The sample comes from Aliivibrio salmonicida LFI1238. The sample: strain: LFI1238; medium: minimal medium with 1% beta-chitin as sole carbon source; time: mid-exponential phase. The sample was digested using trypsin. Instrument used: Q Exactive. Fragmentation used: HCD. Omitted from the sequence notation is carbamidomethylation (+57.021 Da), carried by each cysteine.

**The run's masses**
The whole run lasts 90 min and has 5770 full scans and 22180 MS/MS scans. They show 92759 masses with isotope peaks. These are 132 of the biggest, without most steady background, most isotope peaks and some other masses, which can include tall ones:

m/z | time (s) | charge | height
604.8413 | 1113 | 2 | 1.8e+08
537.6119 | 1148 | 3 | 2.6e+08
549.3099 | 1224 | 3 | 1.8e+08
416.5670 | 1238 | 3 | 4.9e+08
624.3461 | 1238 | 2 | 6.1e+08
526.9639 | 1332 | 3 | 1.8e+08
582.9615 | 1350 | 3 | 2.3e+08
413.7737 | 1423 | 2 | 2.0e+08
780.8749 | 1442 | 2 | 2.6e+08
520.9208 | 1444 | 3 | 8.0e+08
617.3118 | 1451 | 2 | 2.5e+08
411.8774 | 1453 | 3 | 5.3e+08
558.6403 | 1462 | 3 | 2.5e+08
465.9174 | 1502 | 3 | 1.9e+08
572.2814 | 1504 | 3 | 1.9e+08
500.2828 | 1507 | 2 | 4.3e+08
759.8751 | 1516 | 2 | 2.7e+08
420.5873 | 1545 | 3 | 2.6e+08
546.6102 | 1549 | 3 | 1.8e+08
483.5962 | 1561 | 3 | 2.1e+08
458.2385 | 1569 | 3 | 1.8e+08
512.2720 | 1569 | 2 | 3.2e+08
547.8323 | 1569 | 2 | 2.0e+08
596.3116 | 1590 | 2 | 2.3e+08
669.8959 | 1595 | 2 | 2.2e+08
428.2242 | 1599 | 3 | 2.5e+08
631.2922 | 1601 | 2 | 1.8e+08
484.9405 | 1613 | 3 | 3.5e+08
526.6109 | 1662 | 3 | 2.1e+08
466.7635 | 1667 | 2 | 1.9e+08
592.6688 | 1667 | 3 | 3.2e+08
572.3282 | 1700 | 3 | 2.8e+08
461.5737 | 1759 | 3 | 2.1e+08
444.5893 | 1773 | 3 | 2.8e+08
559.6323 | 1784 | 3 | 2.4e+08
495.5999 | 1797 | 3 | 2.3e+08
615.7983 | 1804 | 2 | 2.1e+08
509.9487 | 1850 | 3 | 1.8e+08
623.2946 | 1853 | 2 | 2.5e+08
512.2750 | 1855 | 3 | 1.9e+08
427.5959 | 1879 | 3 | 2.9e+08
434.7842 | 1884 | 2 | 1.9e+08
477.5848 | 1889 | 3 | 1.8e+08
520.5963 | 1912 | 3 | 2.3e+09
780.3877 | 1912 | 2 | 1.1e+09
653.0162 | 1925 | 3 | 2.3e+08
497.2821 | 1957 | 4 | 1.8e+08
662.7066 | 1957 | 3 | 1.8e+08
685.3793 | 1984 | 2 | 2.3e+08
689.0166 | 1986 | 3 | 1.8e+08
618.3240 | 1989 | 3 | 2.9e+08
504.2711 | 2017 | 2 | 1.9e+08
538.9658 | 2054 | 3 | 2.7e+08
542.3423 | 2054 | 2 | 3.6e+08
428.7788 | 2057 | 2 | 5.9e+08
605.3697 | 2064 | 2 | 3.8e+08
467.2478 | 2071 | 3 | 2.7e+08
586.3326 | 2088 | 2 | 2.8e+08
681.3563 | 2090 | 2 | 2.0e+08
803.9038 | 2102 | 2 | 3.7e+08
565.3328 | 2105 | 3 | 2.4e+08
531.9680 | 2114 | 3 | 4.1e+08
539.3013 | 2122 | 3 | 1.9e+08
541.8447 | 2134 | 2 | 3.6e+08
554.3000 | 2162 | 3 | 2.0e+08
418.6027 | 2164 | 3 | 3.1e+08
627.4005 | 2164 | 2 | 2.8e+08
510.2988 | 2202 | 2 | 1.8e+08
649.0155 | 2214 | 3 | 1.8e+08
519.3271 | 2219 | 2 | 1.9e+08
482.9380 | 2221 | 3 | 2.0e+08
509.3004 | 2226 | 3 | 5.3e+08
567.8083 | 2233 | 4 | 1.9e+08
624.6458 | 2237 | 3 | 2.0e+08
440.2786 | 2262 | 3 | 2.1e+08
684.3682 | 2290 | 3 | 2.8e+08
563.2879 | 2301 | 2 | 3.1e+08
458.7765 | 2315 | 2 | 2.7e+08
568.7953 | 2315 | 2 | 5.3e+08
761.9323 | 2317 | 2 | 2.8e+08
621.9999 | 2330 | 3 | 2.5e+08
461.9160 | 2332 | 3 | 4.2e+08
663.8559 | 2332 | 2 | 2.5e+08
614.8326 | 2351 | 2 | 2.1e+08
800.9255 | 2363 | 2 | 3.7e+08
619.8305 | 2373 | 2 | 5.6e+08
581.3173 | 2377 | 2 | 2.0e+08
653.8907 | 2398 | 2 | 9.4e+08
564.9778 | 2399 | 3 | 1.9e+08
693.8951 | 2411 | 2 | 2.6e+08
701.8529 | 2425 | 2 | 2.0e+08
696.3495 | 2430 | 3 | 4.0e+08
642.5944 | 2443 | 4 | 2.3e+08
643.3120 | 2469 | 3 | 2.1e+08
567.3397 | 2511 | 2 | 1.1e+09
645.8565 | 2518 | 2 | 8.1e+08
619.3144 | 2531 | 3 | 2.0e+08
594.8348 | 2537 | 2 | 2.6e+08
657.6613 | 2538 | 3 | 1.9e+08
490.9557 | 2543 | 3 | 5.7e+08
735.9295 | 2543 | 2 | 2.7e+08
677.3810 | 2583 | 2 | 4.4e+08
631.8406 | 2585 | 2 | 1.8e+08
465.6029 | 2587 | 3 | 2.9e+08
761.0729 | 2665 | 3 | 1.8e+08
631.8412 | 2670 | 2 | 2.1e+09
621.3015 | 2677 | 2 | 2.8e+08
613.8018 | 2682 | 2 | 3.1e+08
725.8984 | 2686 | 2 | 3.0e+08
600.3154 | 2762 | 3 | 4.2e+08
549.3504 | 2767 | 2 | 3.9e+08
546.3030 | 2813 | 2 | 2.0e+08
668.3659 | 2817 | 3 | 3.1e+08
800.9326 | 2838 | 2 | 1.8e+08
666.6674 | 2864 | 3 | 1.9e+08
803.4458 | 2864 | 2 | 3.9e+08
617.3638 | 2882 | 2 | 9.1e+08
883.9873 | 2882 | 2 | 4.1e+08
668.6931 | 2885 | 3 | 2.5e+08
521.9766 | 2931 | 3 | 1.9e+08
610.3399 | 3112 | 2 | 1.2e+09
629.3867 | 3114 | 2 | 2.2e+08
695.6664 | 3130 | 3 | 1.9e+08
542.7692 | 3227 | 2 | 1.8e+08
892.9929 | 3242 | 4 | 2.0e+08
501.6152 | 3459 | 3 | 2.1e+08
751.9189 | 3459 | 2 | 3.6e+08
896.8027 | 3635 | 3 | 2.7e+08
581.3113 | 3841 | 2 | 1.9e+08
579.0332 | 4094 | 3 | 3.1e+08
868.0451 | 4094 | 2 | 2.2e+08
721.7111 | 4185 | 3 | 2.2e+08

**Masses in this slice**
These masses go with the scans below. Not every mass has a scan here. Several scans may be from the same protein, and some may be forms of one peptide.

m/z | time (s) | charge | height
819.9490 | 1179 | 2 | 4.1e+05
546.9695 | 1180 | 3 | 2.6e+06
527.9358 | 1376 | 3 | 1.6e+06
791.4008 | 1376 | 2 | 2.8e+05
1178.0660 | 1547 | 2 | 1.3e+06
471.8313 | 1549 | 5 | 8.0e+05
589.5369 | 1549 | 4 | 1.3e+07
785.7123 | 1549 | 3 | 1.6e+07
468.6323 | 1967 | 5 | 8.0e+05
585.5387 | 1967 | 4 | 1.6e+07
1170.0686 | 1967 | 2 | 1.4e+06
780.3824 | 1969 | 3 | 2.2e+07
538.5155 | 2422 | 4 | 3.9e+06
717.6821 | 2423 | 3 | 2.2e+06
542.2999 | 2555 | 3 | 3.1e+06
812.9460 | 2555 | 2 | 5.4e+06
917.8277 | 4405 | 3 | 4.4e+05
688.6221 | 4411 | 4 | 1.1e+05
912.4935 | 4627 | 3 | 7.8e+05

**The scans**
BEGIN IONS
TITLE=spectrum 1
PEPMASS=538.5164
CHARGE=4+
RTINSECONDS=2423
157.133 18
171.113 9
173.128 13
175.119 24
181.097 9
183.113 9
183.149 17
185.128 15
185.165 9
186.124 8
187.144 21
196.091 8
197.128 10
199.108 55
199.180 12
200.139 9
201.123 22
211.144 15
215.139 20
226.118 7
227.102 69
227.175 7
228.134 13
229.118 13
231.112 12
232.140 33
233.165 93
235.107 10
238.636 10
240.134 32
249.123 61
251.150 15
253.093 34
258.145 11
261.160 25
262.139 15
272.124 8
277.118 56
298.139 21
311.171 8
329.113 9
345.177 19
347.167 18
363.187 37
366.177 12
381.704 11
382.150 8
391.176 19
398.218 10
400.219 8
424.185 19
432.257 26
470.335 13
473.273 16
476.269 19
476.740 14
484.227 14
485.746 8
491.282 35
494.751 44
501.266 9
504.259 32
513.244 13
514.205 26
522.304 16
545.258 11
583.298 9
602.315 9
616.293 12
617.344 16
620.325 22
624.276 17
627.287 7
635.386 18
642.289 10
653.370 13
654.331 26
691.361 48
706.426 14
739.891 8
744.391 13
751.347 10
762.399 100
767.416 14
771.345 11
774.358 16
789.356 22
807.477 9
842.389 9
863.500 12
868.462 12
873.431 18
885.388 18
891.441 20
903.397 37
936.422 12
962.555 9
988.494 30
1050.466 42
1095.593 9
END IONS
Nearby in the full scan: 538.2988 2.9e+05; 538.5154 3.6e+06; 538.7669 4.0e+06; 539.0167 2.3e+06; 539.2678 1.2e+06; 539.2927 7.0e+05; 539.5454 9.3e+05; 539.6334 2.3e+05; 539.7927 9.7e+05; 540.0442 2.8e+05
Candidate peptides:
1. IFEFLHDFNPEAAEKTDK (99%)
Fragment assignments: 262.139 -> y2, 363.187 -> y3, 491.282 -> y4, 620.325 -> y5, 691.361 -> y6, 762.399 -> y7, 381.704 -> y7^2, 891.441 -> y8, 988.494 -> y9, 494.751 -> y9^2, 751.347 -> y13^2, 261.160 -> b2, 345.177 -> y3-H2O, 473.273 -> y4-H2O, 602.315 -> y5-H2O, 744.391 -> y7-H2O, 873.431 -> y8-H2O, 485.746 -> y9-H2O^2, 233.165 -> a2, 272.124 -> int(EAA), 298.139 -> int(PEA), 366.177 -> int(LHD), 398.218 -> int(FLH), 400.219 -> int(AAEK), 424.185 -> int(FEF), 513.244 -> int(FLHD), 514.205 -> int(HDFN)

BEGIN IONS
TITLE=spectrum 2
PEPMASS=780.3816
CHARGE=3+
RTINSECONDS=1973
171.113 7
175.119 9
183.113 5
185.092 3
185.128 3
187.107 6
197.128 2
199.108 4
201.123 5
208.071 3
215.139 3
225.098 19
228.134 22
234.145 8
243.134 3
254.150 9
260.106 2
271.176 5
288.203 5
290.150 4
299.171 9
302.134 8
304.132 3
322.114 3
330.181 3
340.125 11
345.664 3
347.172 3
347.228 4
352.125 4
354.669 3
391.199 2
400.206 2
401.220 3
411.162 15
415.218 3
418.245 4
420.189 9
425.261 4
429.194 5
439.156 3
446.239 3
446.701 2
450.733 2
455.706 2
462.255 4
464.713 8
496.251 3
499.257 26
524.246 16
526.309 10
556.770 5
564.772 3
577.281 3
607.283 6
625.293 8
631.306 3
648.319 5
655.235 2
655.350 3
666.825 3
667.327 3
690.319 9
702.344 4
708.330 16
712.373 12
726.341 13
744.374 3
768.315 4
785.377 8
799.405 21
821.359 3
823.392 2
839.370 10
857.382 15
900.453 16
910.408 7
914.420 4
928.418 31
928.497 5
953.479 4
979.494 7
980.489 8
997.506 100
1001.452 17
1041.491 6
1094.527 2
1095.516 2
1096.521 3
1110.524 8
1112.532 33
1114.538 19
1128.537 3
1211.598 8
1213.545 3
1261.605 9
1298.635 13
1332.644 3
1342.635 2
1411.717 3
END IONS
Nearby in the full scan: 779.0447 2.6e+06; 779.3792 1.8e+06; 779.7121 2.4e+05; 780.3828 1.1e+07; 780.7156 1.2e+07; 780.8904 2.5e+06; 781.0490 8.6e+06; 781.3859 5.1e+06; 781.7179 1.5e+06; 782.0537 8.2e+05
Candidate peptides:
1. SHDALTTMALSVDPTSGETHLR (99%)
Fragment assignments: 175.119 -> y1, 288.203 -> y2, 425.261 -> y3, 526.309 -> y4, 655.350 -> y5, 712.373 -> y6, 799.405 -> y7, 400.206 -> y7^2, 900.453 -> y8, 450.733 -> y8^2, 997.506 -> y9, 499.257 -> y9^2, 1112.532 -> y10, 556.770 -> y10^2, 1211.598 -> y11, 1298.635 -> y12, 1411.717 -> y13, 225.098 -> b2, 340.125 -> b3, 411.162 -> b4, 524.246 -> b5, 625.293 -> b6, 726.341 -> b7, 857.382 -> b8, 429.194 -> b8^2, 928.418 -> b9, 464.713 -> b9^2, 1128.537 -> b11, 564.772 -> b11^2, 1342.635 -> b13, 271.176 -> y2-NH3, 391.199 -> y7-H2O^2, 979.494 -> y9-H2O, 1094.527 -> y10-H2O, 322.114 -> b3-H2O, 607.283 -> b6-H2O, 708.330 -> b7-H2O, 354.669 -> b7-H2O^2, 839.370 -> b8-H2O, 420.189 -> b8-H2O^2, 910.408 -> b9-H2O, 455.706 -> b9-H2O^2, 1110.524 -> b11-H2O, 496.251 -> a5, 171.113 -> int(PT-CO), 183.113 -> int(LS-H2O), 185.128 -> int(AL), 187.107 -> int(SV), 197.128 -> int(LT-H2O), 199.108 -> int(PT), 201.123 -> int(LS), 215.139 -> int(LT), 302.134 -> int(SVD), 304.132 -> int(TMA), 415.218 -> int(LSVD), 980.489 -> y9-H2O M+1
Likely co-fragmented peptide: GVAAFLSEHADDLSK/2 at m/z 780.39, with 228.134 -> b3, 234.145 -> y2, 299.171 -> b4, 347.228 -> y3, 446.239 -> b5, 462.255 -> y4, 577.281 -> y5, 648.319 -> y6, 785.377 -> y7, 914.420 -> y8, 1001.452 -> y9, 1114.538 -> y10, 1213.545 -> b12, 1261.605 -> y11, 1332.644 -> y12

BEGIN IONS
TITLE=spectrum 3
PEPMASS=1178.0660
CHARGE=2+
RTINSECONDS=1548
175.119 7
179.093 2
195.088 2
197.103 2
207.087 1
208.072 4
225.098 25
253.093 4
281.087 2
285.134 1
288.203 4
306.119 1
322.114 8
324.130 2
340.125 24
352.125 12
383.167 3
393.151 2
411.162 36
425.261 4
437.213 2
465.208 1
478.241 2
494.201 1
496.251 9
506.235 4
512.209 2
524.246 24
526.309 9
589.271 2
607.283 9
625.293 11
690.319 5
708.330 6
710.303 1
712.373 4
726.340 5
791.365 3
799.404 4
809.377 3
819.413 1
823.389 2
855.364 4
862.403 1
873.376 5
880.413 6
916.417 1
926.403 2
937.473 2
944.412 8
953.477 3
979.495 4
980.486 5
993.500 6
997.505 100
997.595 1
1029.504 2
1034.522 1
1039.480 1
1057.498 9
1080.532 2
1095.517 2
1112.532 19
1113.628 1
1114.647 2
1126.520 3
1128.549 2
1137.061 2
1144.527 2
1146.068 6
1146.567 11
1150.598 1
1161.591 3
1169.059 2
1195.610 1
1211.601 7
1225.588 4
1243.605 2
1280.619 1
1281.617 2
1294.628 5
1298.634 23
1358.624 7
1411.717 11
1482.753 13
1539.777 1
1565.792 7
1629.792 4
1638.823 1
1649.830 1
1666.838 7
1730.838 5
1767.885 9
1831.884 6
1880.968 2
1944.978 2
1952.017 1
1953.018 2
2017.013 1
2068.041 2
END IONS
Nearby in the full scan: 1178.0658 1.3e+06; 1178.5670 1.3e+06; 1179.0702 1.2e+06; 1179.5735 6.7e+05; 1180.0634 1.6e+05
Relative to scan 2, this peptide measures about 15.99 Da heavier. The peaks in common include that scan's y4, y6, y7, y9, y10, y11, y12 and y13. Moved by the same mass: scan 2's b8 to 873.376, b9 to 944.412, b11 to 1144.527, b13 to 1358.624.
Candidate peptides:
1. SHDALTTM[+15.9949]ALSVDPTSGETHLR (99%)
Fragment assignments: 175.119 -> y1, 288.203 -> y2, 425.261 -> y3, 526.309 -> y4, 712.373 -> y6, 799.404 -> y7, 997.505 -> y9, 1112.532 -> y10, 1211.601 -> y11, 1298.634 -> y12, 1411.717 -> y13, 1482.753 -> y14, 1629.792 -> y15, 1730.838 -> y16, 1831.884 -> y17, 1944.978 -> y18, 225.098 -> b2, 340.125 -> b3, 411.162 -> b4, 524.246 -> b5, 625.293 -> b6, 726.340 -> b7, 873.376 -> b8, 944.412 -> b9, 1057.498 -> b10, 1144.527 -> b11, 1243.605 -> b12, 1358.624 -> b13, 979.495 -> y9-H2O, 980.486 -> y9-NH3, 1280.619 -> y12-H2O, 1281.617 -> y12-NH3, 1565.792 -> y15-CH4SO, 1666.838 -> y16-CH4SO, 1767.885 -> y17-CH4SO, 1880.968 -> y18-CH4SO, 1952.017 -> y19-CH4SO, 207.087 -> b2-H2O, 322.114 -> b3-H2O, 393.151 -> b4-H2O, 506.235 -> b5-H2O, 607.283 -> b6-H2O, 708.330 -> b7-H2O, 809.377 -> b8-CH4SO, 855.364 -> b8-H2O, 880.413 -> b9-CH4SO, 926.403 -> b9-H2O, 993.500 -> b10-CH4SO, 1039.480 -> b10-H2O, 1080.532 -> b11-CH4SO, 1126.520 -> b11-H2O, 1225.588 -> b12-H2O, 1294.628 -> b13-CH4SO, 197.103 -> a2, 383.167 -> a4, 496.251 -> a5, 916.417 -> a9, 1029.504 -> a10, 1146.068 -> precursor-CH4SO^2, 1169.059 -> precursor-H2O^2, 253.093 -> int(HD), 324.130 -> int(HDA), 437.213 -> int(HDAL), 1146.567 -> precursor-CH4SO^2 M+1, 1953.018 -> y19-CH4SO M+1

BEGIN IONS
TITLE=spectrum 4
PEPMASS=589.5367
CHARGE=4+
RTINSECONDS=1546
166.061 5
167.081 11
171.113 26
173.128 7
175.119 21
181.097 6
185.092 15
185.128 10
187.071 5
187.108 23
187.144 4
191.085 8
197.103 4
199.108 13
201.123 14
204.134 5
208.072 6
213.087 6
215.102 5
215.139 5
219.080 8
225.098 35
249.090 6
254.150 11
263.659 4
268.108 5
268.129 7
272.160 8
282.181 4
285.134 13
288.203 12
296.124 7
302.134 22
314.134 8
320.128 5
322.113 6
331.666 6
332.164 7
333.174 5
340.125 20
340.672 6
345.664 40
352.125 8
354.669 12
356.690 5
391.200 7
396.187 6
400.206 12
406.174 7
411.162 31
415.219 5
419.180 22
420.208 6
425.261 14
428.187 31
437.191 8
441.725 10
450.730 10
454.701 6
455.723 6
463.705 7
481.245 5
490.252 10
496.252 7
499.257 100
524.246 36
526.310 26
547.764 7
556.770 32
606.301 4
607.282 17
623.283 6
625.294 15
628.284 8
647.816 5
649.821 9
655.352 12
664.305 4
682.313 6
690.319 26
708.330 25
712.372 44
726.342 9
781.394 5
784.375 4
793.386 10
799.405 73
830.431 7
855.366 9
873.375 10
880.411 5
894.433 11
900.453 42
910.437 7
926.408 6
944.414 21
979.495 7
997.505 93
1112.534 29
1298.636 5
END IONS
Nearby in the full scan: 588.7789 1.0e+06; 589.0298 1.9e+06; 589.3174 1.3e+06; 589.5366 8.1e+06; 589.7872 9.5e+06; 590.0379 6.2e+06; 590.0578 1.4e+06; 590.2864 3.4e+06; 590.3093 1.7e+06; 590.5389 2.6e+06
The same neutral mass as scan 3, in a different charge state and at about the same time. Recurring here: scan 3's y2, y3, y4, y6, y7, y9, y10 and y12.
Candidate peptides:
1. SHDALTTM[+15.9949]ALSVDPTSGETHLR (99%)
Fragment assignments: 175.119 -> y1, 288.203 -> y2, 425.261 -> y3, 526.310 -> y4, 263.659 -> y4^2, 655.352 -> y5, 712.372 -> y6, 356.690 -> y6^2, 799.405 -> y7, 400.206 -> y7^2, 900.453 -> y8, 450.730 -> y8^2, 997.505 -> y9, 499.257 -> y9^2, 333.174 -> y9^3, 1112.534 -> y10, 556.770 -> y10^2, 606.301 -> y11^2, 1298.636 -> y12, 649.821 -> y12^2, 225.098 -> b2, 340.125 -> b3, 411.162 -> b4, 524.246 -> b5, 625.294 -> b6, 726.342 -> b7, 873.375 -> b8, 437.191 -> b8^2, 944.414 -> b9, 781.394 -> y7-H2O, 391.200 -> y7-H2O^2, 441.725 -> y8-H2O^2, 979.495 -> y9-H2O, 490.252 -> y9-H2O^2, 547.764 -> y10-H2O^2, 322.113 -> b3-H2O, 607.282 -> b6-H2O, 708.330 -> b7-H2O, 354.669 -> b7-H2O^2, 855.366 -> b8-H2O, 428.187 -> b8-H2O^2, 880.411 -> b9-CH4SO, 926.408 -> b9-H2O, 463.705 -> b9-H2O^2, 197.103 -> a2, 496.252 -> a5, 171.113 -> int(PT-CO), 173.128 -> int(LS-CO), 181.097 -> int(PT-H2O), 185.092 -> int(DP-CO), 185.128 -> int(AL), 187.071 -> int(DA), 187.108 -> int(SV), 187.144 -> int(LT-CO), 191.085 -> int(M[+15.9949]A-CO), 199.108 -> int(PT), 201.123 -> int(LS), 213.087 -> int(DP), 215.102 -> int(VD), 215.139 -> int(LT), 219.080 -> int(M[+15.9949]A), 249.090 -> int(TM[+15.9949]), 254.150 -> int(ALS-H2O), 272.160 -> int(ALS), 296.124 -> int(DPT-H2O), 302.134 -> int(SVD), 314.134 -> int(DPT), 320.128 -> int(TM[+15.9949]A), 332.164 -> int(M[+15.9949]AL), 415.219 -> int(LSVD)

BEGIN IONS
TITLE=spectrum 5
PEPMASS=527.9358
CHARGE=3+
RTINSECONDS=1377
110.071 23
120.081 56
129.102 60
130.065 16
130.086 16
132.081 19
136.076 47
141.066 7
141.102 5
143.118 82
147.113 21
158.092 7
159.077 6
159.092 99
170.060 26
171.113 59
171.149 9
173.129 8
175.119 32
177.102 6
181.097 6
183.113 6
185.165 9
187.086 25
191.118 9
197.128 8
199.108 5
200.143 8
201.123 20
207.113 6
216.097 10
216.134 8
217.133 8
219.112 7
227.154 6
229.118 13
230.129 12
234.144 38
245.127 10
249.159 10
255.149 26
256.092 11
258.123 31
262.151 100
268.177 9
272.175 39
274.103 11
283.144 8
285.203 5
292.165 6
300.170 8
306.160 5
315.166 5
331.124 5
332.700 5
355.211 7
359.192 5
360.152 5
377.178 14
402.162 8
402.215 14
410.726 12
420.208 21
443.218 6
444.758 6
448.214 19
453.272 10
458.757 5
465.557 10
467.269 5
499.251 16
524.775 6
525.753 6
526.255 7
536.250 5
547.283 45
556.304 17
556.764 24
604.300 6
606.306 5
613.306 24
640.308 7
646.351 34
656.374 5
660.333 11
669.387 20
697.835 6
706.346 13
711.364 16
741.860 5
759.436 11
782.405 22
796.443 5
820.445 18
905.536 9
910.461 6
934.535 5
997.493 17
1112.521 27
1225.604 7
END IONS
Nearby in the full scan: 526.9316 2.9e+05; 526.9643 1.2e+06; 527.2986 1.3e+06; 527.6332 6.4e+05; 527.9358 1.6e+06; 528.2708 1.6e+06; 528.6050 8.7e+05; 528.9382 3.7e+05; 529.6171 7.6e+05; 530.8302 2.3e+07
Candidate peptides:
1. VAWLDSQAYKGESK (99%)
Fragment assignments: 147.113 -> y1, 234.144 -> y2, 420.208 -> y4, 711.364 -> y6, 782.405 -> y7, 910.461 -> y8, 997.493 -> y9, 499.251 -> y9^2, 1112.521 -> y10, 556.764 -> y10^2, 1225.604 -> y11, 613.306 -> y11^2, 706.346 -> y12^2, 741.860 -> y13^2, 171.113 -> b2, 129.102 -> y1-H2O, 130.086 -> y1-NH3, 216.134 -> y2-H2O, 604.300 -> y11-H2O^2, 697.835 -> y12-NH3^2, 143.118 -> a2, 256.092 -> int(GES-H2O), 274.103 -> int(GES), 315.166 -> int(KGE), 331.124 -> int(DSQ), 402.162 -> int(DSQA), 136.076 -> Y immonium, 159.092 -> W immonium
Likely co-fragmented peptide: KRPFYQIVVADSR/3 at m/z 526.96, with 175.119 -> y1, 262.151 -> y2, 285.203 -> b2, 377.178 -> y3, 448.214 -> y4, 547.283 -> y5, 646.351 -> y6, 759.436 -> y7, 820.445 -> b6

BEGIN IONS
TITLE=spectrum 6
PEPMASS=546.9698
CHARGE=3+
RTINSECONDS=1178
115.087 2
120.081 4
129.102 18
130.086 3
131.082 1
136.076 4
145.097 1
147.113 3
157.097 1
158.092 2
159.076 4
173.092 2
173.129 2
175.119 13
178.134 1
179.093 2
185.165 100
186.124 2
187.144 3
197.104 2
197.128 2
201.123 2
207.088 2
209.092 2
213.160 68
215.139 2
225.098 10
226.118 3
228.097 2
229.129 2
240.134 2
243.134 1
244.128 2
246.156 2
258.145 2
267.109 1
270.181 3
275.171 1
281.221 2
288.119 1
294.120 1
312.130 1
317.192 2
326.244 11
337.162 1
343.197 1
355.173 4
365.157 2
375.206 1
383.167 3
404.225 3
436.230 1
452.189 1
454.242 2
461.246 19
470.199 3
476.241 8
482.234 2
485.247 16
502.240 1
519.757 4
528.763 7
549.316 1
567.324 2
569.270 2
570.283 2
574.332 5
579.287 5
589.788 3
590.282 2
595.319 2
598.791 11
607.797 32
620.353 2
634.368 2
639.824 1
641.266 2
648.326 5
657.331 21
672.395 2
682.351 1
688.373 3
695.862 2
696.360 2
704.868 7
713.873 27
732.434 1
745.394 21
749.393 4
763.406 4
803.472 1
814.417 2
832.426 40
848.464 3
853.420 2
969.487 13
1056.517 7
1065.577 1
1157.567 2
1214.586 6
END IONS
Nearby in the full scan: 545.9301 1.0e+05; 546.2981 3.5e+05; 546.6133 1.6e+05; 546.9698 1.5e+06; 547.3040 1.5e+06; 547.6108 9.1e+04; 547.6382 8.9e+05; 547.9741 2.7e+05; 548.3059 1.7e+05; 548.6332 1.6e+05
Candidate peptides:
1. IVLVGTSHSGNIGSAAR (99%)
Fragment assignments: 175.119 -> y1, 246.156 -> y2, 317.192 -> y3, 404.225 -> y4, 461.246 -> y5, 574.332 -> y6, 688.373 -> y7, 745.394 -> y8, 832.426 -> y9, 969.487 -> y10, 485.247 -> y10^2, 1056.517 -> y11, 528.763 -> y11^2, 1157.567 -> y12, 579.287 -> y12^2, 1214.586 -> y13, 607.797 -> y13^2, 657.331 -> y14^2, 713.873 -> y15^2, 763.406 -> y16^2, 213.160 -> b2, 326.244 -> b3, 1065.577 -> b11, 158.092 -> y1-NH3, 229.129 -> y2-NH3, 814.417 -> y9-H2O, 476.241 -> y10-H2O^2, 519.757 -> y11-H2O^2, 570.283 -> y12-H2O^2, 598.791 -> y13-H2O^2, 648.326 -> y14-H2O^2, 704.868 -> y15-H2O^2, 185.165 -> a2, 129.102 -> int(VG-CO), 131.082 -> int(GT-CO), 157.097 -> int(VG), 159.076 -> int(GT), 197.104 -> int(SH-CO), 207.088 -> int(SH-H2O), 225.098 -> int(SH), 240.134 -> int(VGT-H2O), 258.145 -> int(VGT), 270.181 -> int(LVG), 294.120 -> int(SHS-H2O), 312.130 -> int(SHS), 383.167 -> int(GTSH)

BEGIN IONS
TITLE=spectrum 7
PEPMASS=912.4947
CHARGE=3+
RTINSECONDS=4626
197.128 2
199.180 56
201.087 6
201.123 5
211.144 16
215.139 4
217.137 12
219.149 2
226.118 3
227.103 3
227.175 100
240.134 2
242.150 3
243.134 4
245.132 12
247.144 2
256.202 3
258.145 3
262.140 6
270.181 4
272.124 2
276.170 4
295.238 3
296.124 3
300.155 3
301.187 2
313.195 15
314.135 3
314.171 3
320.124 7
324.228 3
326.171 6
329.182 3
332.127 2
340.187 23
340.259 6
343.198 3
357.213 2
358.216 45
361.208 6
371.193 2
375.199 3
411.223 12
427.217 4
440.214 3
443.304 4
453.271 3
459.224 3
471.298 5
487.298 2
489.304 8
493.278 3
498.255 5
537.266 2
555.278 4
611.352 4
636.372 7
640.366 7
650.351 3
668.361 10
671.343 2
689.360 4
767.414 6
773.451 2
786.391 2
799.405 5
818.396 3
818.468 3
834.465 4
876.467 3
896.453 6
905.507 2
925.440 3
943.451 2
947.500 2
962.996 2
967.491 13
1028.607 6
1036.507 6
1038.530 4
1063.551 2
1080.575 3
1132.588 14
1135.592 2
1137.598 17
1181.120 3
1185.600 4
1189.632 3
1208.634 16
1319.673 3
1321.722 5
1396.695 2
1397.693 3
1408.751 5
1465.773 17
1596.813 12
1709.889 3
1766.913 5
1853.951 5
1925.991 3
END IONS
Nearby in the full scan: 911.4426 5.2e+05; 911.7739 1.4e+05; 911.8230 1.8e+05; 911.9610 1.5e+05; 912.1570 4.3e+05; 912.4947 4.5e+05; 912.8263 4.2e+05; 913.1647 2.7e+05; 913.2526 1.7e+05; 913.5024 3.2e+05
Candidate peptides:
1. IIMLPLEASGLMGSIAGIAEMFKVDK at M+1 (90%)
Fragment assignments: 262.140 -> y2, 361.208 -> y3, 489.304 -> y4, 636.372 -> y5, 767.414 -> y6, 896.453 -> y7, 967.491 -> y8, 1080.575 -> y9, 1137.598 -> y10, 1208.634 -> y11, 1321.722 -> y12, 1408.751 -> y13, 1465.773 -> y14, 1596.813 -> y15, 1709.889 -> y16, 1766.913 -> y17, 1853.951 -> y18, 962.996 -> y19^2, 1132.588 -> y22^2, 227.175 -> b2, 358.216 -> b3, 471.298 -> b4, 343.198 -> y3-H2O, 440.214 -> y7-NH3^2, 1063.551 -> y9-NH3, 199.180 -> a2, 443.304 -> a4, 201.087 -> int(EA), 201.123 -> int(SI), 211.144 -> int(LP), 215.139 -> int(LE-CO), 217.137 -> int(IM-CO), 240.134 -> int(SGL-H2O), 242.150 -> int(IAG), 243.134 -> int(LE), 245.132 -> int(IM), 258.145 -> int(SGL), 276.170 -> int(FK), 314.171 -> int(LEA), 324.228 -> int(LPL), 329.182 -> int(ASGL), 332.127 -> int(AEM), 340.187 -> int(PLE), 371.193 -> int(GIAE), 411.223 -> int(PLEA), 453.271 -> int(LPLE), 498.255 -> int(PLEAS), 555.278 -> int(PLEASG)

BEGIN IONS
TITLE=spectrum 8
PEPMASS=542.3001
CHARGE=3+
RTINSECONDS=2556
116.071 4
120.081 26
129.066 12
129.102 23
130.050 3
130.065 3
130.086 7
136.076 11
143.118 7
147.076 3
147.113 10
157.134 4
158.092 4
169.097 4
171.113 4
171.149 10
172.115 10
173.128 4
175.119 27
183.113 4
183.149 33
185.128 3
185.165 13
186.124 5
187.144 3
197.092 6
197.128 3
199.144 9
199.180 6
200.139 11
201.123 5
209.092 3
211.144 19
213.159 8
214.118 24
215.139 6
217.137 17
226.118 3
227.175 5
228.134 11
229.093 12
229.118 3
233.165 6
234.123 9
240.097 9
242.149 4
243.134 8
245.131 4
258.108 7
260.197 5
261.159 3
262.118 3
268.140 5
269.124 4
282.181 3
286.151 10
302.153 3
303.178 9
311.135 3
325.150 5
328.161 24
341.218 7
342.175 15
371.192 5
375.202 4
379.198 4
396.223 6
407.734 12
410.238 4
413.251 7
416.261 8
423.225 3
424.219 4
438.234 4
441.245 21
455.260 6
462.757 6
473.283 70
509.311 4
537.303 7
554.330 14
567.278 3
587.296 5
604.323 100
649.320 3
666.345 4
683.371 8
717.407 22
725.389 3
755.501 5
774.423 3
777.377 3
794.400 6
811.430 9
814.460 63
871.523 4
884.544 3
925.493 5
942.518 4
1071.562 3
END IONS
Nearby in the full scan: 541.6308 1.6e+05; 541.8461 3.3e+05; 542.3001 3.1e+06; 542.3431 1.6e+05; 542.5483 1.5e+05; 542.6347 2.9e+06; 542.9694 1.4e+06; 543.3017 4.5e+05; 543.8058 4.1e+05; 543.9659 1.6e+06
Candidate peptides:
1. VNNLLEQPLMGIQR (99%)
Fragment assignments: 175.119 -> y1, 303.178 -> y2, 416.261 -> y3, 473.283 -> y4, 604.323 -> y5, 717.407 -> y6, 814.460 -> y7, 407.734 -> y7^2, 942.518 -> y8, 1071.562 -> y9, 214.118 -> b2, 328.161 -> b3, 441.245 -> b4, 554.330 -> b5, 683.371 -> b6, 811.430 -> b7, 158.092 -> y1-NH3, 286.151 -> y2-NH3, 587.296 -> y5-NH3, 925.493 -> y8-NH3, 197.092 -> b2-NH3, 311.135 -> b3-NH3, 424.219 -> b4-NH3, 537.303 -> b5-NH3, 666.345 -> b6-NH3, 794.400 -> b7-NH3, 186.124 -> a2, 413.251 -> a4, 143.118 -> int(GI-CO), 171.113 -> int(GI), 183.149 -> int(PL-CO), 199.180 -> int(LL-CO), 200.139 -> int(NL-CO), 211.144 -> int(PL), 215.139 -> int(LE-CO), 217.137 -> int(LM-CO), 226.118 -> int(QP), 227.175 -> int(LL), 228.134 -> int(NL), 229.093 -> int(NN), 240.097 -> int(EQ-H2O), 242.149 -> int(IQ), 243.134 -> int(LE), 245.131 -> int(LM), 258.108 -> int(EQ), 302.153 -> int(LMG), 341.218 -> int(NLL), 342.175 -> int(NNL), 371.192 -> int(LEQ), 455.260 -> int(NNLL)

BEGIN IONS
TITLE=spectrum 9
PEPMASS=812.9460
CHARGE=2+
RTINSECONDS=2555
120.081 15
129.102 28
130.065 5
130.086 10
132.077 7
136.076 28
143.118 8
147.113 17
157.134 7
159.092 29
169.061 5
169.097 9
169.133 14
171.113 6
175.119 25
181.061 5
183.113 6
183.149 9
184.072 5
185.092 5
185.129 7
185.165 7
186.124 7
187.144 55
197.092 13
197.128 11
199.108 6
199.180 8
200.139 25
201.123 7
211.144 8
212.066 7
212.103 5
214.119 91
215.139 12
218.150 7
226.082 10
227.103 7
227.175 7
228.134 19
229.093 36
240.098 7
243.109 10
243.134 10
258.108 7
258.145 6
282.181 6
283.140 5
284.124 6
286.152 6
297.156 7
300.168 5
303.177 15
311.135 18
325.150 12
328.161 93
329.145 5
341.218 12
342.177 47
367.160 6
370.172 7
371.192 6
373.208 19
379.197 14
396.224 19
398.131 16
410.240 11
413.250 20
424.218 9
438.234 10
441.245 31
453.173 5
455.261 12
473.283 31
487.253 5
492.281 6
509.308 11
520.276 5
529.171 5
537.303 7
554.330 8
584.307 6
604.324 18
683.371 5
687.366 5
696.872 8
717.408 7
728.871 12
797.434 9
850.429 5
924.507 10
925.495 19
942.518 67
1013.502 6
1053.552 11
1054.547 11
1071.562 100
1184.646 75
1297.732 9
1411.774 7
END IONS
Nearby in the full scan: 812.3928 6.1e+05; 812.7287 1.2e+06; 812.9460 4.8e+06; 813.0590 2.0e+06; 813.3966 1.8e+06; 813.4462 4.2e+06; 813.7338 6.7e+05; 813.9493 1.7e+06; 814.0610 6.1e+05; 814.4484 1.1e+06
Same neutral mass as scan 8, at another charge and at about the same time. Shared peaks include that scan's b6, y1, y2, y4, y5, y6, y8 and y9.
Candidate peptides:
1. VNNLLEQPLMGIQR (99%)
Fragment assignments: 175.119 -> y1, 303.177 -> y2, 473.283 -> y4, 604.324 -> y5, 717.408 -> y6, 942.518 -> y8, 1071.562 -> y9, 1184.646 -> y10, 1297.732 -> y11, 1411.774 -> y12, 214.119 -> b2, 328.161 -> b3, 441.245 -> b4, 554.330 -> b5, 683.371 -> b6, 286.152 -> y2-NH3, 797.434 -> y7-NH3, 925.495 -> y8-NH3, 1053.552 -> y9-H2O, 584.307 -> y10-NH3^2, 197.092 -> b2-NH3, 311.135 -> b3-NH3, 424.218 -> b4-NH3, 537.303 -> b5-NH3, 186.124 -> a2, 300.168 -> a3, 413.250 -> a4, 143.118 -> int(GI-CO), 171.113 -> int(GI), 183.149 -> int(PL-CO), 199.180 -> int(LL-CO), 200.139 -> int(NL-CO), 211.144 -> int(PL), 215.139 -> int(LE-CO), 227.175 -> int(LL), 228.134 -> int(NL), 229.093 -> int(NN), 240.098 -> int(EQ-H2O), 243.134 -> int(LE), 258.108 -> int(EQ), 341.218 -> int(NLL), 342.177 -> int(NNL), 371.192 -> int(LEQ), 455.261 -> int(NNLL), 1054.547 -> y9-H2O M+1

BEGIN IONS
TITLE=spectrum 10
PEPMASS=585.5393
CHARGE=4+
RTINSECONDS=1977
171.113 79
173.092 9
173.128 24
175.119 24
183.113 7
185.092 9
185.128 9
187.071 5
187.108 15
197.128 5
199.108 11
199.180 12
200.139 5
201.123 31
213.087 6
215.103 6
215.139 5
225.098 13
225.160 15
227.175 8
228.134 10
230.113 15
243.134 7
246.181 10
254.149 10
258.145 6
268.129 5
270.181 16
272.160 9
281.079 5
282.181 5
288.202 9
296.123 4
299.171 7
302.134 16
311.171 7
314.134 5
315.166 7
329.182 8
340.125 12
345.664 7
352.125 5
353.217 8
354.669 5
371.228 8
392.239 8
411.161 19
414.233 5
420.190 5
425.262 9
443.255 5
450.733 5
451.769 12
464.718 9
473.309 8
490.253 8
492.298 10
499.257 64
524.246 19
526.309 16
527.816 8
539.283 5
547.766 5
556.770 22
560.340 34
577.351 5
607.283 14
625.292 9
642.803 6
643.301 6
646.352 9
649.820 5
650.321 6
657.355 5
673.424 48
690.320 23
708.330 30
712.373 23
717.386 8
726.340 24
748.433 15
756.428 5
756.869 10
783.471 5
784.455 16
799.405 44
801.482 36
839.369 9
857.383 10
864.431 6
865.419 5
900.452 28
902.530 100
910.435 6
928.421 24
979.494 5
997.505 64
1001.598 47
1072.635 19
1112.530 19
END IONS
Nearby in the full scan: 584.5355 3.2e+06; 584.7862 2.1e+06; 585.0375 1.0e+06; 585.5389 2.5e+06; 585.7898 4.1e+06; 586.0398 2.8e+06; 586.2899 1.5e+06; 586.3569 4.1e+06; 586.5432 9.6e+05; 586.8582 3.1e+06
The same neutral mass as scan 2, at another charge and at about the same time. Shared peaks include scan 2's y6, y7, y8, y8^2, y9, y9^2, y10 and y10^2.
Candidate peptides:
1. SHDALTTMALSVDPTSGETHLR (99%)
Fragment assignments: 175.119 -> y1, 288.202 -> y2, 425.262 -> y3, 526.309 -> y4, 712.373 -> y6, 799.405 -> y7, 900.452 -> y8, 450.733 -> y8^2, 997.505 -> y9, 499.257 -> y9^2, 1112.530 -> y10, 556.770 -> y10^2, 649.820 -> y12^2, 225.098 -> b2, 340.125 -> b3, 411.161 -> b4, 524.246 -> b5, 625.292 -> b6, 726.340 -> b7, 857.383 -> b8, 928.421 -> b9, 464.718 -> b9^2, 979.494 -> y9-H2O, 490.253 -> y9-H2O^2, 547.766 -> y10-H2O^2, 607.283 -> b6-H2O, 708.330 -> b7-H2O, 354.669 -> b7-H2O^2, 839.369 -> b8-H2O, 420.190 -> b8-H2O^2, 254.149 -> int(ALS-H2O), 272.160 -> int(ALS), 296.123 -> int(DPT-H2O), 302.134 -> int(SVD), 314.134 -> int(DPT), 371.228 -> int(ALSV), 650.321 -> y12^2 M+1

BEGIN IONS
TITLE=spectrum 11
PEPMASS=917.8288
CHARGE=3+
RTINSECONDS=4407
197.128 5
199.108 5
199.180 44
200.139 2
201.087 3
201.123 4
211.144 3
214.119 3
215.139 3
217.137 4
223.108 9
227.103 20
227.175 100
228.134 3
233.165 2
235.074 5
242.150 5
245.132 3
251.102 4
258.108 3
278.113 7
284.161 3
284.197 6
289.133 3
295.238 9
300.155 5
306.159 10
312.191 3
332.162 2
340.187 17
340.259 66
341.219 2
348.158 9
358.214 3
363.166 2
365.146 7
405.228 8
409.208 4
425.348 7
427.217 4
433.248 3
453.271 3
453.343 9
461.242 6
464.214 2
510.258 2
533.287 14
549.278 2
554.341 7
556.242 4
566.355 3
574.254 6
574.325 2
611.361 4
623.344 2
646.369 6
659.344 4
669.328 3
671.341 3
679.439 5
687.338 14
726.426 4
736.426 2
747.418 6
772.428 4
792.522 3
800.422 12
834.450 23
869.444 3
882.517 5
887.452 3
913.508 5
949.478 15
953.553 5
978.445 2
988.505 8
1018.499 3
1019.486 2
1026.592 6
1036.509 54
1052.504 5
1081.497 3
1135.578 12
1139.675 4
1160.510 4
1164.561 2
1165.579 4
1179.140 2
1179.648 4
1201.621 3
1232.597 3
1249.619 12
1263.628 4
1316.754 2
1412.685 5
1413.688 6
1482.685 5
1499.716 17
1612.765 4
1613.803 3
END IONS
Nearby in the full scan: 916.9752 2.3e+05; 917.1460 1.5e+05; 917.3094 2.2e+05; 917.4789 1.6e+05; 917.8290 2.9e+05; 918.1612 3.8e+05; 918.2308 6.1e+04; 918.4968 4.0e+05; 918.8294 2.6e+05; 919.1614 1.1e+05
Candidate peptides:
1. ILIIPEISM[+15.9949]LISYNVSDSTIQVMR (99%)
Fragment assignments: 306.159 -> y2, 405.228 -> y3, 533.287 -> y4, 646.369 -> y5, 747.418 -> y6, 834.450 -> y7, 949.478 -> y8, 1036.509 -> y9, 1135.578 -> y10, 1249.619 -> y11, 1412.685 -> y12, 1499.716 -> y13, 227.175 -> b2, 340.259 -> b3, 453.343 -> b4, 679.439 -> b6, 792.522 -> b7, 1026.592 -> b9, 1139.675 -> b10, 289.133 -> y2-NH3, 1018.499 -> y9-H2O, 1019.486 -> y9-NH3, 1232.597 -> y11-NH3, 1482.685 -> y13-NH3, 199.180 -> a2, 425.348 -> a4, 197.128 -> int(TI-H2O), 199.108 -> int(PE-CO), 200.139 -> int(QV-CO), 201.123 -> int(IS), 211.144 -> int(IP), 214.119 -> int(NV), 215.139 -> int(TI), 223.108 -> int(SY-CO), 227.103 -> int(PE), 228.134 -> int(QV), 235.074 -> int(SM[+15.9949]), 242.150 -> int(IQ), 251.102 -> int(SY), 278.113 -> int(YN), 340.187 -> int(IPE), 341.219 -> int(IQV), 348.158 -> int(ISM[+15.9949]), 365.146 -> int(SYN), 427.217 -> int(PEIS), 453.271 -> int(IIPE), 461.242 -> int(ISM[+15.9949]L), 464.214 -> int(SYNV), 574.254 -> int(PEISM[+15.9949]), 687.338 -> int(PEISM[+15.9949]L), 1413.688 -> y12 M+1

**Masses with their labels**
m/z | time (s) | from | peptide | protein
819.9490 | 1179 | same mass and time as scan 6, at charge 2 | IVLVGTSHSGNIGSAAR | yfhQ
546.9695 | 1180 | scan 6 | IVLVGTSHSGNIGSAAR | yfhQ
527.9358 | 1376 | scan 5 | VAWLDSQAYKGESK | yfhQ
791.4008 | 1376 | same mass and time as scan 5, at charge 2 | VAWLDSQAYKGESK | yfhQ
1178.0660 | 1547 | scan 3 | SHDALTTM[+15.9949]ALSVDPTSGETHLR | rpmF
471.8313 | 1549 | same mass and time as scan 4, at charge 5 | SHDALTTM[+15.9949]ALSVDPTSGETHLR | rpmF
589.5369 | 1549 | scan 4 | SHDALTTM[+15.9949]ALSVDPTSGETHLR | rpmF
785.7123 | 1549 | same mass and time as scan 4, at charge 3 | SHDALTTM[+15.9949]ALSVDPTSGETHLR | rpmF
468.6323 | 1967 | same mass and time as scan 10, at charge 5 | SHDALTTMALSVDPTSGETHLR | rpmF
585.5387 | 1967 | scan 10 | SHDALTTMALSVDPTSGETHLR | rpmF
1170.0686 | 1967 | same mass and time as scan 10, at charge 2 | SHDALTTMALSVDPTSGETHLR | rpmF
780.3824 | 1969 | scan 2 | SHDALTTMALSVDPTSGETHLR | rpmF
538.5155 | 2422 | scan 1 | IFEFLHDFNPEAAEKTDK | Plasmid stabilization system protein (B6ET24)
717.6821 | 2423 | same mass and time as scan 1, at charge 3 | IFEFLHDFNPEAAEKTDK | Plasmid stabilization system protein (B6ET24)
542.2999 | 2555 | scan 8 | VNNLLEQPLMGIQR | Plasmid stabilization system protein (B6ET24)
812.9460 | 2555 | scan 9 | VNNLLEQPLMGIQR | Plasmid stabilization system protein (B6ET24)
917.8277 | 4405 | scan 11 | ILIIPEISM[+15.9949]LISYNVSDSTIQVMR | Plasmid stabilization system protein (B6ET24)
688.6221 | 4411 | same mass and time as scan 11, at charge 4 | ILIIPEISM[+15.9949]LISYNVSDSTIQVMR | Plasmid stabilization system protein (B6ET24)
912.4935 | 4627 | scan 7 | IIMLPLEASGLMGSIAGIAEMFKVDK at M+1 | Protein QmcA (B6EQQ6)

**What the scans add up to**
- Scans 1, 8, 9 and 11: 3 peptides of Plasmid stabilization system protein (VSAL_p840_53, B6ET24). These scans cover residues 15-32, 38-51 and 58-81 of its 92 residues.
- Scans 5 and 6: 2 peptides of tRNA (cytidine/uridine-2'-O-)-methyltransferase TrmJ (yfhQ, B6EGX3). These scans cover residues 7-23 and 158-171 of its 242 residues.